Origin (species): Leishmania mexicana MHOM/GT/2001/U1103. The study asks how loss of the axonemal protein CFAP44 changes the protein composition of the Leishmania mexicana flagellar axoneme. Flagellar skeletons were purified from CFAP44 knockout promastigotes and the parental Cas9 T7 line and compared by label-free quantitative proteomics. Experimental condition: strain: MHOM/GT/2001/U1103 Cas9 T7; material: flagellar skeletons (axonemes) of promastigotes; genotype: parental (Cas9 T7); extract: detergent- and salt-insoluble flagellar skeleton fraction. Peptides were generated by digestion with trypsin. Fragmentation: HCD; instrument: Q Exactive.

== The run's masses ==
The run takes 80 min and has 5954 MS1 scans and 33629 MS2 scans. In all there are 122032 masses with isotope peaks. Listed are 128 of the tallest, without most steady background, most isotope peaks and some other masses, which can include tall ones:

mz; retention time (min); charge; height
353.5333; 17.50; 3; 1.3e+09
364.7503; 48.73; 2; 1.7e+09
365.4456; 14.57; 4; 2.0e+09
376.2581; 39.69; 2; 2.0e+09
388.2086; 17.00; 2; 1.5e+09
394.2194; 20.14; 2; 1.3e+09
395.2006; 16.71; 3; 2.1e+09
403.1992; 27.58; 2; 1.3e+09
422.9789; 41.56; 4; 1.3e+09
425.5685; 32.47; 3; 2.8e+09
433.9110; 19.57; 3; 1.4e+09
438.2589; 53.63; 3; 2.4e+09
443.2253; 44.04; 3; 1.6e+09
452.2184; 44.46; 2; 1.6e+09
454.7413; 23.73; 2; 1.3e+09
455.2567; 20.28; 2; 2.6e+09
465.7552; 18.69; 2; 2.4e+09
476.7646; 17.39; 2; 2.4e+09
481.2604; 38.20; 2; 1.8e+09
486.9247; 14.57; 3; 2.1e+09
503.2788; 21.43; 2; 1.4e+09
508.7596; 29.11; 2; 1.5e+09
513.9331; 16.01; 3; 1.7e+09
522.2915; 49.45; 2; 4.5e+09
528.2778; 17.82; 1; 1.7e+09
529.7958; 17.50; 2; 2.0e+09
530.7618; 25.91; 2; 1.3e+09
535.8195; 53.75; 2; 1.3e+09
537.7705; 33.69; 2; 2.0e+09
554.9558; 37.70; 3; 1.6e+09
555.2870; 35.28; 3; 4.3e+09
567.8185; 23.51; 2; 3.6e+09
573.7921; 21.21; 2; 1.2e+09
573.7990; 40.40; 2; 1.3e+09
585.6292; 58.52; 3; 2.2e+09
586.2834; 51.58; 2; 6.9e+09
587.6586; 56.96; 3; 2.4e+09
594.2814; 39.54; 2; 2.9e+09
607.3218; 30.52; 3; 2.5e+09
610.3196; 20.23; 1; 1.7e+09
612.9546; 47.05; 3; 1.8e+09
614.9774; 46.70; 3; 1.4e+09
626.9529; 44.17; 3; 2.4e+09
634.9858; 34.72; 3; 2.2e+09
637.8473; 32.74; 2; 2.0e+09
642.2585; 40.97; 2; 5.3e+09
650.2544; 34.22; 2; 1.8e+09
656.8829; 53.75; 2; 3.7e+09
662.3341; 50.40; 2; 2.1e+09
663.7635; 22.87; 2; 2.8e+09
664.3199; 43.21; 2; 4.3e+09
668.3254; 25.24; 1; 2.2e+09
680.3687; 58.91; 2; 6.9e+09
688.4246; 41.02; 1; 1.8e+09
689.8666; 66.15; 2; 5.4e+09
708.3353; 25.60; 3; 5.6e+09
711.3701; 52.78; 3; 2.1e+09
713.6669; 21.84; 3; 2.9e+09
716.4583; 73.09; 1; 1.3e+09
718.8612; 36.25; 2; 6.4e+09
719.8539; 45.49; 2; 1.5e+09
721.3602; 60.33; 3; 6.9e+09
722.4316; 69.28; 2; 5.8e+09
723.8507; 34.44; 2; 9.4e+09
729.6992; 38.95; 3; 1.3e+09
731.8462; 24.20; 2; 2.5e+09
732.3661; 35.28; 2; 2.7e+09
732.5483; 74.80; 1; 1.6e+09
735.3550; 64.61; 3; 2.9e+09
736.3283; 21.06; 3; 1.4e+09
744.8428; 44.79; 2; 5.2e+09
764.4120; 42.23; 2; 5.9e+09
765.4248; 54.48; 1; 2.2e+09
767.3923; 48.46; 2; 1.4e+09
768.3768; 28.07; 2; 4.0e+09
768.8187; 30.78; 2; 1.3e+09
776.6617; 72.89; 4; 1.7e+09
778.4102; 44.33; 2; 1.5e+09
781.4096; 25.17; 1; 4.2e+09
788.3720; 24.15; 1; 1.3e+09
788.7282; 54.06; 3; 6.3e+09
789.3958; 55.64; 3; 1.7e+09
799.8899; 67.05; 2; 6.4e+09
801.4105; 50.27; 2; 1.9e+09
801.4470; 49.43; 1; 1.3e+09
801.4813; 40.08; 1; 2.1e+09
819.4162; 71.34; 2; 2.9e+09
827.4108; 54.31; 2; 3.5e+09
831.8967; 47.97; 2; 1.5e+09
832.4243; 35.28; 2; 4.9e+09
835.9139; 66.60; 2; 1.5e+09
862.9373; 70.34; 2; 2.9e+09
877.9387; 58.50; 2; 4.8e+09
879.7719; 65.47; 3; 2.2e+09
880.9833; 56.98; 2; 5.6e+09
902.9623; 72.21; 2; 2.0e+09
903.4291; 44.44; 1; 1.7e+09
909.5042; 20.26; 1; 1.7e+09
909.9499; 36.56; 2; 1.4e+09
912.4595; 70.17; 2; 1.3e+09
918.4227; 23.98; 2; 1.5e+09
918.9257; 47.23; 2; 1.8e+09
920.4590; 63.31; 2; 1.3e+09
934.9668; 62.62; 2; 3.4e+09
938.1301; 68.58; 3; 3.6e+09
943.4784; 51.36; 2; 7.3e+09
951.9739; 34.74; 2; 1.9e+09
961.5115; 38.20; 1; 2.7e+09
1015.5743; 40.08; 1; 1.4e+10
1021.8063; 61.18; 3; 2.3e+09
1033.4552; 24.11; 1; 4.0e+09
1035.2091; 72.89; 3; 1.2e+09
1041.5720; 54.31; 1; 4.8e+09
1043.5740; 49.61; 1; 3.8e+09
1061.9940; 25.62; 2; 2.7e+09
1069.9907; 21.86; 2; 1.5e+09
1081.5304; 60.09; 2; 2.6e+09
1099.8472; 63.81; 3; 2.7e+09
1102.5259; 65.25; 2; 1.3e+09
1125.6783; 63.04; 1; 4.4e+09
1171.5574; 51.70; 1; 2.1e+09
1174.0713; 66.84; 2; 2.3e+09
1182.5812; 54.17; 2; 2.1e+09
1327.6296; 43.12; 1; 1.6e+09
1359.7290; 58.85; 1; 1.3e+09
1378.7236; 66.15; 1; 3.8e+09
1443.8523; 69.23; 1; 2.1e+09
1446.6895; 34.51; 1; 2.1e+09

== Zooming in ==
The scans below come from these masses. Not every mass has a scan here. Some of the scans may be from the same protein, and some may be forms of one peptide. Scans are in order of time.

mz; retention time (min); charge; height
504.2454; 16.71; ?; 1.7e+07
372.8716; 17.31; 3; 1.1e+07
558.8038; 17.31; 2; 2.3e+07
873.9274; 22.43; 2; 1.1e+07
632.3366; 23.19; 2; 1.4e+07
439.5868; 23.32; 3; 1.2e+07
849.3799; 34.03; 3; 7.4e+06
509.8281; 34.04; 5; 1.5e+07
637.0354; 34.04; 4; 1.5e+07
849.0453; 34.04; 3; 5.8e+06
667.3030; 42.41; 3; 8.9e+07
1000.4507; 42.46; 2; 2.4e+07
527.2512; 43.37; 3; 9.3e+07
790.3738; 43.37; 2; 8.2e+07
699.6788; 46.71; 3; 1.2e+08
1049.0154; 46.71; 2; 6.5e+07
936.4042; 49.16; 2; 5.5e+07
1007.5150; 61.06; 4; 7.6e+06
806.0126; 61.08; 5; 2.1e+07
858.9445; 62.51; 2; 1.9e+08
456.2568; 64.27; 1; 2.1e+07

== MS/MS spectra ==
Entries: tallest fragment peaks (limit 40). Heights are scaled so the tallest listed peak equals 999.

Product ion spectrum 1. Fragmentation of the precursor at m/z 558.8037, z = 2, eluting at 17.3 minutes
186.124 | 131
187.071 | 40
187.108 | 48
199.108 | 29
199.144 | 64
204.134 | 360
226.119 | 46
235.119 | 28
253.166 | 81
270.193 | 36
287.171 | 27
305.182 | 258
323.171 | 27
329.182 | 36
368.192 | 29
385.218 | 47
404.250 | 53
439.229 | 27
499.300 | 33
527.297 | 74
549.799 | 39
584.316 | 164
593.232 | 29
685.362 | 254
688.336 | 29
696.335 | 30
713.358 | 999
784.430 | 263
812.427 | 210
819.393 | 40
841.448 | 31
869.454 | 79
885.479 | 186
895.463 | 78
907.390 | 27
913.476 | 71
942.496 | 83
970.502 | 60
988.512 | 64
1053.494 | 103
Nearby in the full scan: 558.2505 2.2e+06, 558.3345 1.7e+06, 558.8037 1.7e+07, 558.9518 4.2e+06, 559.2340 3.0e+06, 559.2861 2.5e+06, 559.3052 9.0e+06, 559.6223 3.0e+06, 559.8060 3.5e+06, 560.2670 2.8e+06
Assignment: LRDAAGEVTGK
Match confidence: 99%
Lower-ranked matches: none close
From: Uncharacterized protein (LMXM_36_5990, E9AU34)
Peaks accounted for: y2 = 204.134, y3 = 305.182, y4 = 404.250, b2 = 270.193, b3 = 385.218, b5 = 527.297, b6 = 584.316, b7 = 713.358, b8 = 812.427, b9 = 913.476, b10 = 970.502, y2-18 = 186.124, y2-17 = 187.108, y3-18 = 287.171, b2-17 = 253.166, b3-17 = 368.192, b4-17 = 439.229, b7-17 = 696.335, b9-18 = 895.463, a5 = 499.300, a7 = 685.362, a8 = 784.430, a9 = 885.479, a10 = 942.496, precursor-18^2 = 549.799, internal DA = 187.071

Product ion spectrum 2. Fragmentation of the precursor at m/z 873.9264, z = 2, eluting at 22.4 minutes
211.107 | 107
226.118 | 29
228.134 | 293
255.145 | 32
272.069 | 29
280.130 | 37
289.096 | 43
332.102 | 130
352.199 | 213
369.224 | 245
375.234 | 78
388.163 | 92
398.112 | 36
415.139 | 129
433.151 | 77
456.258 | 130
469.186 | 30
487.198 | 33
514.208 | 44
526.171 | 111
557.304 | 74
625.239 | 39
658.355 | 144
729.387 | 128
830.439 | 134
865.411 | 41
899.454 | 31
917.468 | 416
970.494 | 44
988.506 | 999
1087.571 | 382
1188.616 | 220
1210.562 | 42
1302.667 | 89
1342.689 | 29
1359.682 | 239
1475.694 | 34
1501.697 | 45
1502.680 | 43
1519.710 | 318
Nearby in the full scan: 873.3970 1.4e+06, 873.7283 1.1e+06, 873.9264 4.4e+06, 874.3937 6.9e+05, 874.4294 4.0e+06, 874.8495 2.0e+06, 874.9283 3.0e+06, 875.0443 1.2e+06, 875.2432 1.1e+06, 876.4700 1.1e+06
Assignment: VQC[+57.0215]GNTVASTATTSPPR
Match confidence: 99%
Lower-ranked matches: none close
From: Uncharacterized protein (LMXM_36_5990, E9AU34)
Peaks accounted for: y3 = 369.224, y4 = 456.258, y5 = 557.304, y6 = 658.355, y7 = 729.387, y8 = 830.439, y9 = 917.468, y10 = 988.506, y11 = 1087.571, y12 = 1188.616, y13 = 1302.667, y14 = 1359.682, y15 = 1519.710, b2 = 228.134, b3 = 388.163, b15 = 1475.694, y2-17 = 255.145, y3-17 = 352.199, y9-18 = 899.454, y10-18 = 970.494, y15-18 = 1501.697, y15-17 = 1502.680, b2-17 = 211.107, precursor-17^2 = 865.411, internal QC[+57.0215] = 289.096, internal C[+57.0215]GN = 332.102, internal C[+57.0215]GNT = 433.151

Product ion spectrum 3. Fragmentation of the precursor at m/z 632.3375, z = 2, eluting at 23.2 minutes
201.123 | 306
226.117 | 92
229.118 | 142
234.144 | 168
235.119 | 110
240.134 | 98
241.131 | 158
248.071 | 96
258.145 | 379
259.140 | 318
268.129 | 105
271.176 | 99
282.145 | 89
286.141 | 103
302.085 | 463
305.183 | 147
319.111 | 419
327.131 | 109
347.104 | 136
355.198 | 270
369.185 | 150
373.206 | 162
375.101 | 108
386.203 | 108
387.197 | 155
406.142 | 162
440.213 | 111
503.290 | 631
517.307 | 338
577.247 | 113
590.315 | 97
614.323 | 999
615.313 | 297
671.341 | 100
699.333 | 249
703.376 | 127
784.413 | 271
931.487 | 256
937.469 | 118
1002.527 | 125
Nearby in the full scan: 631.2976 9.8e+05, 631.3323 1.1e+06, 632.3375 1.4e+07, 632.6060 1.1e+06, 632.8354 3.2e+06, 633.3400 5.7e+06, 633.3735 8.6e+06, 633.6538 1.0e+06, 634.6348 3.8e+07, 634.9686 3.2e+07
Assignment: HGRGQYIFASK
Match confidence: 50%
Lower-ranked matches: other (confidence 50%)
From: MORN repeat-containing protein (LMXM_03_0970, E9AJY1), if the peptide is right
Peaks accounted for: y2 = 234.144, y3 = 305.183, b6 = 699.333, a6 = 671.341

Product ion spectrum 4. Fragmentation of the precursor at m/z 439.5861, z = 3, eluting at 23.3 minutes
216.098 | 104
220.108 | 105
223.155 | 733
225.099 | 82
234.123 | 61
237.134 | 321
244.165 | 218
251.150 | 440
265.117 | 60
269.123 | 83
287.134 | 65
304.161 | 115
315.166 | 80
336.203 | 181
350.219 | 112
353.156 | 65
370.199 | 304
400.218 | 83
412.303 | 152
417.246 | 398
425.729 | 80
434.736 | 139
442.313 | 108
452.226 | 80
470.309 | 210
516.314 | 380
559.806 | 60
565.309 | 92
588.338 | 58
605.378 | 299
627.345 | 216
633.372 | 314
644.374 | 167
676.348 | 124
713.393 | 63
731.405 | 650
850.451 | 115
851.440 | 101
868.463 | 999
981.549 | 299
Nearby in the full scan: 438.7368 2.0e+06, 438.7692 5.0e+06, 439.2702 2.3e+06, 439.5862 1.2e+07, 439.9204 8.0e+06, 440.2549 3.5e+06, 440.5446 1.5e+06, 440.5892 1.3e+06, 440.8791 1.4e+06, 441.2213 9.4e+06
Assignment: VVHIHSQVLER
Match confidence: 99%
Lower-ranked matches: none close
From: Uncharacterized protein (LMXM_36_5990, E9AU34)
Peaks accounted for: y2 = 304.161, y3 = 417.246, y4 = 516.314, y5 = 644.374, y6 = 731.405, y7 = 868.463, y7^2 = 434.736, y8 = 981.549, y9^2 = 559.806, b3 = 336.203, y2-17 = 287.134, y3-17 = 400.218, y5-17 = 627.345, y6-18 = 713.393, y7-18 = 850.451, y7-17 = 851.440, y7-18^2 = 425.729, internal SQ = 216.098, internal HI-28 = 223.155, internal HS = 225.099, internal VH = 237.134, internal HI = 251.150, internal SQV = 315.166, internal VHI = 350.219, internal HSQ = 353.156, internal HSQV = 452.226

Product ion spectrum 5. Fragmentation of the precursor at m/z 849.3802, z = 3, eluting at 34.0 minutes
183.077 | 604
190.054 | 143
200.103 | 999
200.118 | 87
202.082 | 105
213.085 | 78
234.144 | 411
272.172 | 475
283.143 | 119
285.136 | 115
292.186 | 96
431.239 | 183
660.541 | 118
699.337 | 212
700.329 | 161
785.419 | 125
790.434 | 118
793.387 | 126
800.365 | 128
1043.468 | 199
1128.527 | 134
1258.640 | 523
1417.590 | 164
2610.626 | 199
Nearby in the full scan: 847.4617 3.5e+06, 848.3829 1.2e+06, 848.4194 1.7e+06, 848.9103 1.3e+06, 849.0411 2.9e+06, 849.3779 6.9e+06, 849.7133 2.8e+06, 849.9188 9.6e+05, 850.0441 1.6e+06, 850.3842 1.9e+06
Assignment: AQTSSSGTSALHC[+57.0215]VDGATDHMHFK as its M+1 isotope
Match confidence: 60%
Lower-ranked matches: other (confidence 40%)
From: Uncharacterized protein (LMXM_36_5990, E9AU34), if the peptide is right
Peaks accounted for: y3 = 431.239, y5 = 699.337, y9 = 1043.468, y12 = 1417.590, b2 = 200.103, b12 = 1128.527, b2-17 = 183.077, b3-18 = 283.143, internal HF = 285.136

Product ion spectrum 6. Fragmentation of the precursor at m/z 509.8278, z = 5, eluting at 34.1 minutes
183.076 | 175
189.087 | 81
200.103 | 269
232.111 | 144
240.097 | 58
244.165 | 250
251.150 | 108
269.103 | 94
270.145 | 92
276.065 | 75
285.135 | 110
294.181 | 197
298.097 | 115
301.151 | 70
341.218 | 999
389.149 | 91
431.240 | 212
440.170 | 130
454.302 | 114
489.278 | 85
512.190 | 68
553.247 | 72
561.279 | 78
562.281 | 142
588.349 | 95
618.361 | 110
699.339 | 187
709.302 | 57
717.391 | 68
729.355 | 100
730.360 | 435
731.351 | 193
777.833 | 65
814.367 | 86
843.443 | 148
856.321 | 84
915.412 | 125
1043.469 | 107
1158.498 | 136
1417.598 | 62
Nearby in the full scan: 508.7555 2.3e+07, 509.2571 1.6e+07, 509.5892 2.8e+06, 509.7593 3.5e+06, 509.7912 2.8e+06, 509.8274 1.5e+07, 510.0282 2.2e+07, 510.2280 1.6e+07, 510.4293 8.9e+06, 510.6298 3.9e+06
Assignment: AQTSSSGTSALHC[+57.0215]VDGATDHMHFK
Match confidence: 99%
Lower-ranked matches: none close
From: Uncharacterized protein (LMXM_36_5990, E9AU34)
Peaks accounted for: y2 = 294.181, y3 = 431.240, y4 = 562.281, y5 = 699.339, y6 = 814.367, y7 = 915.412, y9 = 1043.469, y10 = 1158.498, y12 = 1417.598, y12^2 = 709.302, y13^2 = 777.833, b2 = 200.103, b3 = 301.151, b2-17 = 183.076, internal HC[+57.0215]VD = 512.190

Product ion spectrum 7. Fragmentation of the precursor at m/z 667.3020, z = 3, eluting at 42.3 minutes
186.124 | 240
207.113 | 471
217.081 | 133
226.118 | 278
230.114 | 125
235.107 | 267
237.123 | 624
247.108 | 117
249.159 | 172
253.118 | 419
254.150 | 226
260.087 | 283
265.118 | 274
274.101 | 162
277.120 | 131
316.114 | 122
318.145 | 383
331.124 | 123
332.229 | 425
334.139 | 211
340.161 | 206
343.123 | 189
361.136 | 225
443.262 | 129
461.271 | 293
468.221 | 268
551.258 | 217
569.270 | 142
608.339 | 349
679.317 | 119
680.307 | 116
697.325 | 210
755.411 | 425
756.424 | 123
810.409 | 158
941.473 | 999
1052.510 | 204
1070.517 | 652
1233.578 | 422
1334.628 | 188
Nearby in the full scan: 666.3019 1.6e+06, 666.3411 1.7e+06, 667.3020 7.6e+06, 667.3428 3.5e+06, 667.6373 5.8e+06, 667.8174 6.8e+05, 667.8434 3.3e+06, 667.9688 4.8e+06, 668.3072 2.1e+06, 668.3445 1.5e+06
Assignment: ATYASGDTYEGEFFEGKK
Match confidence: 90%
Lower-ranked matches: none close
From: MORN repeat-containing protein (LMXM_03_0970, E9AJY1)
Peaks accounted for: y3 = 332.229, y4 = 461.271, y5 = 608.339, y6 = 755.411, y8 = 941.473, y9 = 1070.517, y10 = 1233.578, y11 = 1334.628, y4-18 = 443.262, y9-18 = 1052.510, b3-18 = 318.145, internal GK = 186.124, internal YA-28 = 207.113, internal DT = 217.081, internal YA = 235.107, internal TY-28 = 237.123, internal TY-18 = 247.108, internal SGD = 260.087, internal TY = 265.118, internal GDT = 274.101, internal EF = 277.120, internal EGE = 316.114, internal ASGD = 331.124, internal GEF = 334.139, internal SGDT = 361.136

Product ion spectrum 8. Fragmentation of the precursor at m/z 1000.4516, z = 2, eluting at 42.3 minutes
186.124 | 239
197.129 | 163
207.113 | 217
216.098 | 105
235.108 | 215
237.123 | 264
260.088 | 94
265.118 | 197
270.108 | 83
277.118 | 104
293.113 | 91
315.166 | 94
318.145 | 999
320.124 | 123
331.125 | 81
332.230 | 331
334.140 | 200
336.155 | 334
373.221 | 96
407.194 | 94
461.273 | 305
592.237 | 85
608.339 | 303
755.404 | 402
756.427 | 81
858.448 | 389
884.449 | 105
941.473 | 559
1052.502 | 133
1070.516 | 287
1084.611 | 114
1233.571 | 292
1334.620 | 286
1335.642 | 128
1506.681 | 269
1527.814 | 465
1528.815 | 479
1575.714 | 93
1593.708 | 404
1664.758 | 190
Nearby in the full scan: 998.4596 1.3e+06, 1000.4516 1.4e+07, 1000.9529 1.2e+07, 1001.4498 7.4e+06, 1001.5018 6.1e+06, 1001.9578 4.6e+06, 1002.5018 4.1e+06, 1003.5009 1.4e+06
Same neutral mass as scan 7, in a different charge state and at about the same time. Shared peaks include scan 7's y3, y4, y5, y6, y8, y9, y10 and y11.
Assignment: ATYASGDTYEGEFFEGKK
Match confidence: 99%
Lower-ranked matches: none close
From: MORN repeat-containing protein (LMXM_03_0970, E9AJY1)
Peaks accounted for: y3 = 332.230, y4 = 461.273, y5 = 608.339, y6 = 755.404, y7 = 884.449, y8 = 941.473, y9 = 1070.516, y10 = 1233.571, y11 = 1334.620, y13 = 1506.681, y14 = 1593.708, y15 = 1664.758, b3 = 336.155, b4 = 407.194, y9-18 = 1052.502, y14-18 = 1575.714, b3-18 = 318.145, internal GK = 186.124, internal YA-28 = 207.113, internal ASG = 216.098, internal YA = 235.108, internal TY-28 = 237.123, internal SGD = 260.088, internal TY = 265.118, internal EF = 277.118, internal YE = 293.113, internal EGK = 315.166, internal ASGD = 331.125, internal GEF = 334.140

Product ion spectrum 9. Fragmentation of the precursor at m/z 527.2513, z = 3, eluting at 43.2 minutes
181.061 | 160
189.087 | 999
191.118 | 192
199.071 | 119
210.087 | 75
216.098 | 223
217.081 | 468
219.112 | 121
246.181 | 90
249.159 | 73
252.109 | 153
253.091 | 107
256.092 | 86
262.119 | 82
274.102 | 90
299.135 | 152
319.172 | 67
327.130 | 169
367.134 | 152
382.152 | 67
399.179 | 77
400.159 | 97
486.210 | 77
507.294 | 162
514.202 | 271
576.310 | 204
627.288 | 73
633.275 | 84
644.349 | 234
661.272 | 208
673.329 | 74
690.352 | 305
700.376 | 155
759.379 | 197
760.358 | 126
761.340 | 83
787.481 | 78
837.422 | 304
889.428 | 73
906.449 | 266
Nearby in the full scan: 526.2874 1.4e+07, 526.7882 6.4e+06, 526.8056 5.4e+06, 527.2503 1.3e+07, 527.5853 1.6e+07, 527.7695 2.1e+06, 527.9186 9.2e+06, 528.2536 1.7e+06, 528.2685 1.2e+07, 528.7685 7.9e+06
Assignment: SEESGAIFDHNFVK
Match confidence: 90%
Lower-ranked matches: none close
From: MORN repeat-containing protein (LMXM_03_0970, E9AJY1)
Peaks accounted for: y2 = 246.181, y4 = 507.294, y5 = 644.349, y6 = 759.379, y7 = 906.449, b2 = 217.081, y7-17 = 889.428, y12-18^2 = 673.329, b2-18 = 199.071, a2 = 189.087, internal SGA = 216.098, internal ESG-18 = 256.092, internal ESG = 274.102, internal DHN = 367.134, internal HNF = 399.179, internal FDH = 400.159, internal FDHN = 514.202

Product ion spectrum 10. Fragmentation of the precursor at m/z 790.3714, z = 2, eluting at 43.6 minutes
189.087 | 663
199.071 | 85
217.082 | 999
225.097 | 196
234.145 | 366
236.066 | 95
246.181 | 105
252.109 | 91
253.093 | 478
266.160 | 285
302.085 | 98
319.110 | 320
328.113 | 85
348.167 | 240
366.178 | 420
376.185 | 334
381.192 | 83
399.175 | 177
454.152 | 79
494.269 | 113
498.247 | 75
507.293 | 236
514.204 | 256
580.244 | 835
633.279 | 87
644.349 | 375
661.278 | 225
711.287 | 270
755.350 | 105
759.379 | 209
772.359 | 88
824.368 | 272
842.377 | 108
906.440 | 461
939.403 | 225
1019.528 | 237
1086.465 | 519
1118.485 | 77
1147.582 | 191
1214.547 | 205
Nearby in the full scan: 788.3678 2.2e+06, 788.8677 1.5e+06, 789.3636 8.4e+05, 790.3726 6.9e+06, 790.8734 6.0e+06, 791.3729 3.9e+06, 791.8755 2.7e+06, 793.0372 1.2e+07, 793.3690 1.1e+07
The same neutral mass as scan 9, in a different charge state and at about the same time. Shared peaks include scan 9's b2, y2, y4, y5, y6 and y7.
Assignment: SEESGAIFDHNFVK
Match confidence: 99%
Lower-ranked matches: none close
From: MORN repeat-containing protein (LMXM_03_0970, E9AJY1)
Peaks accounted for: y2 = 246.181, y4 = 507.293, y5 = 644.349, y6 = 759.379, y7 = 906.440, y8 = 1019.528, y10 = 1147.582, b2 = 217.082, b2-18 = 199.071, b3-18 = 328.113, a2 = 189.087, internal IFD = 376.185, internal HNF = 399.175, internal HNFV = 498.247, internal FDHN = 514.204

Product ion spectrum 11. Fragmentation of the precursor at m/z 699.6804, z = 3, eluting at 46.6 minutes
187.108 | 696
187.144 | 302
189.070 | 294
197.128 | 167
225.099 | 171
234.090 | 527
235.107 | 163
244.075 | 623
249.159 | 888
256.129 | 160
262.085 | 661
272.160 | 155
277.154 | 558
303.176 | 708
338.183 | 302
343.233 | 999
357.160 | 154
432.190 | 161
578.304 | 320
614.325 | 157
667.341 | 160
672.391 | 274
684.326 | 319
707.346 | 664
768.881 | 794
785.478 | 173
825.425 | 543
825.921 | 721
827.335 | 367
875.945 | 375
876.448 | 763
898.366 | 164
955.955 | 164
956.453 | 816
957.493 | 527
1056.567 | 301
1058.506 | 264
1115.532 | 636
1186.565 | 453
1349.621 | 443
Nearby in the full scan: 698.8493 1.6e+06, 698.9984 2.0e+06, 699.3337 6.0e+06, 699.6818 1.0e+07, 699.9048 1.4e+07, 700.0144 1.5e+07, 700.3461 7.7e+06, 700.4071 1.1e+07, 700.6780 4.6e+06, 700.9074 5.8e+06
Assignment: SVC[+57.0215]TLGIYAGPRDEFQQR
Match confidence: 90%
Lower-ranked matches: none close
From: MORN repeat-containing protein (LMXM_03_0970, E9AJY1)
Peaks accounted for: y2 = 303.176, y4 = 578.304, y5 = 707.346, y13^2 = 768.881, y14^2 = 825.425, y15^2 = 875.945, y16^2 = 955.955, b2 = 187.108, y8-17 = 1058.506, y9-17 = 1115.532, y10-17 = 1186.565, y11-17 = 1349.621, internal TLG = 272.160, internal C[+57.0215]TLG = 432.190, y14^2 13C = 825.921, y15^2 13C = 876.448

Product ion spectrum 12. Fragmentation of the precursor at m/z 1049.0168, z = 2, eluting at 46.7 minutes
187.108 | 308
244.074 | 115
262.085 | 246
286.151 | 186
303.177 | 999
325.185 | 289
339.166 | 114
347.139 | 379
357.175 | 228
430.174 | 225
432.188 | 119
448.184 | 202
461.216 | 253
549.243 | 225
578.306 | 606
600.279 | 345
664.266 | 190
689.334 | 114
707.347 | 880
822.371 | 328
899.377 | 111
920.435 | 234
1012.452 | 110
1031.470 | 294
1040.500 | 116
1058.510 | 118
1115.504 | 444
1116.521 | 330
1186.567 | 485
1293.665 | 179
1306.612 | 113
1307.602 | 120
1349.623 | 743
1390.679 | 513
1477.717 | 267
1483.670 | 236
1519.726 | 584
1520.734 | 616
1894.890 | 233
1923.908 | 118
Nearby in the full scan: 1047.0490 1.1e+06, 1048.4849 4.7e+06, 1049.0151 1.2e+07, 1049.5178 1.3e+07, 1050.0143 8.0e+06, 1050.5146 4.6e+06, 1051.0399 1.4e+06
Same neutral mass as scan 11, at another charge and at about the same time. Shared peaks include that scan's b2, y2, y4 and y5.
Assignment: SVC[+57.0215]TLGIYAGPRDEFQQR
Match confidence: 90%
Lower-ranked matches: none close
From: MORN repeat-containing protein (LMXM_03_0970, E9AJY1)
Peaks accounted for: y2 = 303.177, y4 = 578.306, y5 = 707.347, y6 = 822.371, b2 = 187.108, b3 = 347.139, b4 = 448.184, b13 = 1390.679, b14 = 1519.726, y2-17 = 286.151, y5-18 = 689.334, y8-17 = 1058.510, y10-17 = 1186.567, y11-17 = 1349.623, b4-18 = 430.174, b6-18 = 600.279, precursor-17^2 = 1040.500, internal C[+57.0215]T-18 = 244.074, internal C[+57.0215]T = 262.085, internal C[+57.0215]TLG = 432.188, b14 13C = 1520.734

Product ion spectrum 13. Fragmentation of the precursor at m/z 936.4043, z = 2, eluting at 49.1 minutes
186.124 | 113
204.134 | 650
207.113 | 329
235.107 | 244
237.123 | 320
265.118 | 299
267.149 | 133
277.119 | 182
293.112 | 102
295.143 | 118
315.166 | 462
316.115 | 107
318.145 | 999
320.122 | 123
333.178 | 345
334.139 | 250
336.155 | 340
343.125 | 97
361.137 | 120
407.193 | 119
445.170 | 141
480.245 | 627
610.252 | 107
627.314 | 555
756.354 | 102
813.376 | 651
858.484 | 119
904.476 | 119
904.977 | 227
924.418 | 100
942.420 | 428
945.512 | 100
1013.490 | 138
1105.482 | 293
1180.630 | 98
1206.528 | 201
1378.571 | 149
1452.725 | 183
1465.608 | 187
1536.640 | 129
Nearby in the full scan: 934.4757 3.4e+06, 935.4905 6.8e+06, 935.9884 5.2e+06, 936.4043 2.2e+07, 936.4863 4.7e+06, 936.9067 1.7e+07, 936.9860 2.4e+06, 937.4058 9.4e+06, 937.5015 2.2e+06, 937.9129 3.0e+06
Compared with scan 7, the neutral mass is about 128.09 Da lighter. Moved by the same mass: scan 7's y3 to 204.134 (y2 here), y4 to 333.178 (y3 here), y5 to 480.245 (y4 here), y6 to 627.314 (y5 here), y8 to 813.376 (y7 here).
Assignment: ATYASGDTYEGEFFEGK
Match confidence: 99%
Lower-ranked matches: none close
From: MORN repeat-containing protein (LMXM_03_0970, E9AJY1)
Peaks accounted for: y2 = 204.134, y3 = 333.178, y4 = 480.245, y5 = 627.314, y6 = 756.354, y7 = 813.376, y8 = 942.420, y9 = 1105.482, y10 = 1206.528, y12 = 1378.571, y13 = 1465.608, y14 = 1536.640, b3 = 336.155, b4 = 407.193, y2-18 = 186.124, y3-18 = 315.166, b3-18 = 318.145, internal YA-28 = 207.113, internal YA = 235.107, internal TY-28 = 237.123, internal TY = 265.118, internal FF-28 = 267.149, internal EF = 277.119, internal YE = 293.112, internal FF = 295.143, internal EGE = 316.115, internal GEF = 334.139, internal SGDT = 361.137

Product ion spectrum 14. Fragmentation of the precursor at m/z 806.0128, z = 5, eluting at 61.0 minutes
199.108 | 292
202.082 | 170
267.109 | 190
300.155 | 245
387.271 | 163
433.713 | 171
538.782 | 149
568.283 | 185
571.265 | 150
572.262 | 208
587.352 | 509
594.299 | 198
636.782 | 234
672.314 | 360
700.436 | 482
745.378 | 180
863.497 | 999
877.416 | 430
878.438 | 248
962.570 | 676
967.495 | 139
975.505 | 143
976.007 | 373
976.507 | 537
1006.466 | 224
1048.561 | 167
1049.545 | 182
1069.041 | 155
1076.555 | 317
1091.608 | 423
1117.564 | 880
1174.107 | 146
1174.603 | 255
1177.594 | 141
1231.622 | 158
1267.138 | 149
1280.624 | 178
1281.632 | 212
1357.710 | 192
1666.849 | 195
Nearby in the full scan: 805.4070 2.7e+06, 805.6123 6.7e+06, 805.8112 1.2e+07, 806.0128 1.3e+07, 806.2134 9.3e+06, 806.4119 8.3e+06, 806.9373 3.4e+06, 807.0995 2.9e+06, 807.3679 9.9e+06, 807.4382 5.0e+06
Assignment: TPMGERPPPLTSNLADLPADQRPPDEHEVYIAEVLR as its M+2 isotope
Match confidence: 95%
Lower-ranked matches: none close
From: Uncharacterized protein (LMXM_36_5990, E9AU34)
Peaks accounted for: y3 = 387.271, y5 = 587.352, y6 = 700.436, y7 = 863.497, y8 = 962.570, y9 = 1091.608, y11 = 1357.710, y14 = 1666.849, y16^2 = 976.007, y18^2 = 1069.041, y19^2 = 1117.564, y19^3 = 745.378, y20^2 = 1174.107, y21^2 = 1231.622, y22^2 = 1267.138, b2 = 199.108, b6 = 672.314, b8^2 = 433.713, b10 = 1076.555, b10^2 = 538.782, b11 = 1177.594, y16-17^2 = 967.495, a10 = 1048.561, internal SN = 202.082, internal EH = 267.109, internal LAD = 300.155, internal PADQR = 568.283, internal PMGER = 571.265, y16^2 13C = 976.507, y20^2 13C = 1174.603

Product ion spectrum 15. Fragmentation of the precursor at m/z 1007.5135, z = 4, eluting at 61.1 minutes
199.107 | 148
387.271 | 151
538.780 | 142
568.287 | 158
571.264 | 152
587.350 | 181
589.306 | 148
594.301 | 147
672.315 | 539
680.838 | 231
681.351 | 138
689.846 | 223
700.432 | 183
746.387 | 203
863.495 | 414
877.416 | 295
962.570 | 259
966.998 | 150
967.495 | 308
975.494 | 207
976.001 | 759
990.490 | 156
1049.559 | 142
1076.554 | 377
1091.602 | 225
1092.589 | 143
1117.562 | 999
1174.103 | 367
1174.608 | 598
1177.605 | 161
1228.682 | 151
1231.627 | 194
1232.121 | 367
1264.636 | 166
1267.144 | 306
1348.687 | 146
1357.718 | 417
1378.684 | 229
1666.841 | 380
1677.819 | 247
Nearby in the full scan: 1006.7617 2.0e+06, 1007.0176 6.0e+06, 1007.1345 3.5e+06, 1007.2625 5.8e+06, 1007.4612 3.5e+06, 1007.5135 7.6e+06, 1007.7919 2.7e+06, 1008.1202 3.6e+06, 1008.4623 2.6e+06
Assignment: TPMGERPPPLTSNLADLPADQRPPDEHEVYIAEVLR as its M+3 isotope
Match confidence: 99%
Lower-ranked matches: none close
From: Uncharacterized protein (LMXM_36_5990, E9AU34)
Peaks accounted for: y3 = 387.271, y5 = 587.350, y6 = 700.432, y7 = 863.495, y8 = 962.570, y9 = 1091.602, y10 = 1228.682, y11 = 1357.718, y14 = 1666.841, y16^2 = 976.001, y19^2 = 1117.562, y20^2 = 1174.103, y21^2 = 1231.627, y22^2 = 1267.144, b2 = 199.107, b6 = 672.315, b10 = 1076.554, b10^2 = 538.780, b11 = 1177.605, b11^2 = 589.306, b12 = 1264.636, b13 = 1378.684, b13^2 = 689.846, b14^2 = 746.387, b16 = 1677.819, y16-18^2 = 966.998, y16-17^2 = 967.495, b13-18^2 = 680.838, internal PADQR = 568.287, internal PMGER = 571.264, y20^2 13C = 1174.608, y21^2 13C = 1232.121

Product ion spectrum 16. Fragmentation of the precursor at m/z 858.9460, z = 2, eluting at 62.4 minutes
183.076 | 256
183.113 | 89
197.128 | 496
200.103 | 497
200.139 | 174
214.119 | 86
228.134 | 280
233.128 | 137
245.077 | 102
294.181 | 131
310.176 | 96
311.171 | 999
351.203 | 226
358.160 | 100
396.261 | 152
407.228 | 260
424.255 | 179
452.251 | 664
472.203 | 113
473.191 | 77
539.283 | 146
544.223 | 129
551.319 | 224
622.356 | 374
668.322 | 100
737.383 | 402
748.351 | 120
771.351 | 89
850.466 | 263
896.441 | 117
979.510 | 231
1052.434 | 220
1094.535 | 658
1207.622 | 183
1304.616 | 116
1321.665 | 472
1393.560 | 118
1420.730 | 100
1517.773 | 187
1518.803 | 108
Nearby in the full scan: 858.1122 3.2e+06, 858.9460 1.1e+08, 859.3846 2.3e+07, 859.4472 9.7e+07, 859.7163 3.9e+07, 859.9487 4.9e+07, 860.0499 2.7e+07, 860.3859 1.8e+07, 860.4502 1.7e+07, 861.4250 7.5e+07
Assignment: AQPVNIDEIDAVTGFK
Match confidence: 99%
Lower-ranked matches: none close
From: MORN repeat-containing protein (LMXM_03_0970, E9AJY1)
Peaks accounted for: y2 = 294.181, y3 = 351.203, y4 = 452.251, y5 = 551.319, y6 = 622.356, y7 = 737.383, y8 = 850.466, y9 = 979.510, y10 = 1094.535, y11 = 1207.622, y12 = 1321.665, y13 = 1420.730, y14 = 1517.773, b2 = 200.103, b2-17 = 183.076, internal PV = 197.128, internal NI-28 = 200.139, internal VN = 214.119, internal NI = 228.134, internal DE = 245.077, internal PVN = 311.171, internal IDE = 358.160, internal PVNI = 424.255, internal NIDE = 472.203, internal DEID = 473.191, internal PVNID = 539.283, internal PVNIDE = 668.322

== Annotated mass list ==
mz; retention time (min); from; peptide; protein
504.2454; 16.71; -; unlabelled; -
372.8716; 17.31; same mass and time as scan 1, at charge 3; LRDAAGEVTGK; Uncharacterized protein (E9AU34)
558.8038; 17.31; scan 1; LRDAAGEVTGK; Uncharacterized protein (E9AU34)
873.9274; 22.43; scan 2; VQC[+57.0215]GNTVASTATTSPPR; Uncharacterized protein (E9AU34)
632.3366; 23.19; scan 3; HGRGQYIFASK (uncertain); MORN repeat-containing protein (E9AJY1), if the peptide is right
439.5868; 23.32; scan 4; VVHIHSQVLER; Uncharacterized protein (E9AU34)
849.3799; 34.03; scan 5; AQTSSSGTSALHC[+57.0215]VDGATDHMHFK as its M+1 isotope (uncertain); Uncharacterized protein (E9AU34), if the peptide is right
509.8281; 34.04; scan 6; AQTSSSGTSALHC[+57.0215]VDGATDHMHFK; Uncharacterized protein (E9AU34)
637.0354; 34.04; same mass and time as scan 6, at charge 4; AQTSSSGTSALHC[+57.0215]VDGATDHMHFK; Uncharacterized protein (E9AU34)
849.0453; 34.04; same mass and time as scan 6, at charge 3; AQTSSSGTSALHC[+57.0215]VDGATDHMHFK; Uncharacterized protein (E9AU34)
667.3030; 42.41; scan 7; ATYASGDTYEGEFFEGKK; MORN repeat-containing protein (E9AJY1)
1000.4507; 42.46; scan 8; ATYASGDTYEGEFFEGKK; MORN repeat-containing protein (E9AJY1)
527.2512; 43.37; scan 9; SEESGAIFDHNFVK; MORN repeat-containing protein (E9AJY1)
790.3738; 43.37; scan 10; SEESGAIFDHNFVK; MORN repeat-containing protein (E9AJY1)
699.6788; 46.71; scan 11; SVC[+57.0215]TLGIYAGPRDEFQQR; MORN repeat-containing protein (E9AJY1)
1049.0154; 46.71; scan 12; SVC[+57.0215]TLGIYAGPRDEFQQR; MORN repeat-containing protein (E9AJY1)
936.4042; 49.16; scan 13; ATYASGDTYEGEFFEGK; MORN repeat-containing protein (E9AJY1)
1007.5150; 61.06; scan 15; TPMGERPPPLTSNLADLPADQRPPDEHEVYIAEVLR as its M+3 isotope; Uncharacterized protein (E9AU34)
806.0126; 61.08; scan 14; TPMGERPPPLTSNLADLPADQRPPDEHEVYIAEVLR as its M+2 isotope; Uncharacterized protein (E9AU34)
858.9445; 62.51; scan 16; AQPVNIDEIDAVTGFK; MORN repeat-containing protein (E9AJY1)
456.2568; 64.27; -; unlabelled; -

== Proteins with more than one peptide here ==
- Scans 1, 2, 4, 6, 14 and 15: 5 peptides of Uncharacterized protein (LMXM_36_5990, E9AU34). These scans cover residues 47-70, 136-146, 163-179, 208-218 and 501-536 of its 639 residues. Scan 5 may belong here too.
- Scans 7, 8, 9, 10, 11, 12, 13 and 16: 5 peptides of MORN repeat-containing protein (LMXM_03_0970, E9AJY1). These scans cover residues 9-24, 60-91 and 97-114 of its 325 residues. Scan 3 may belong here too.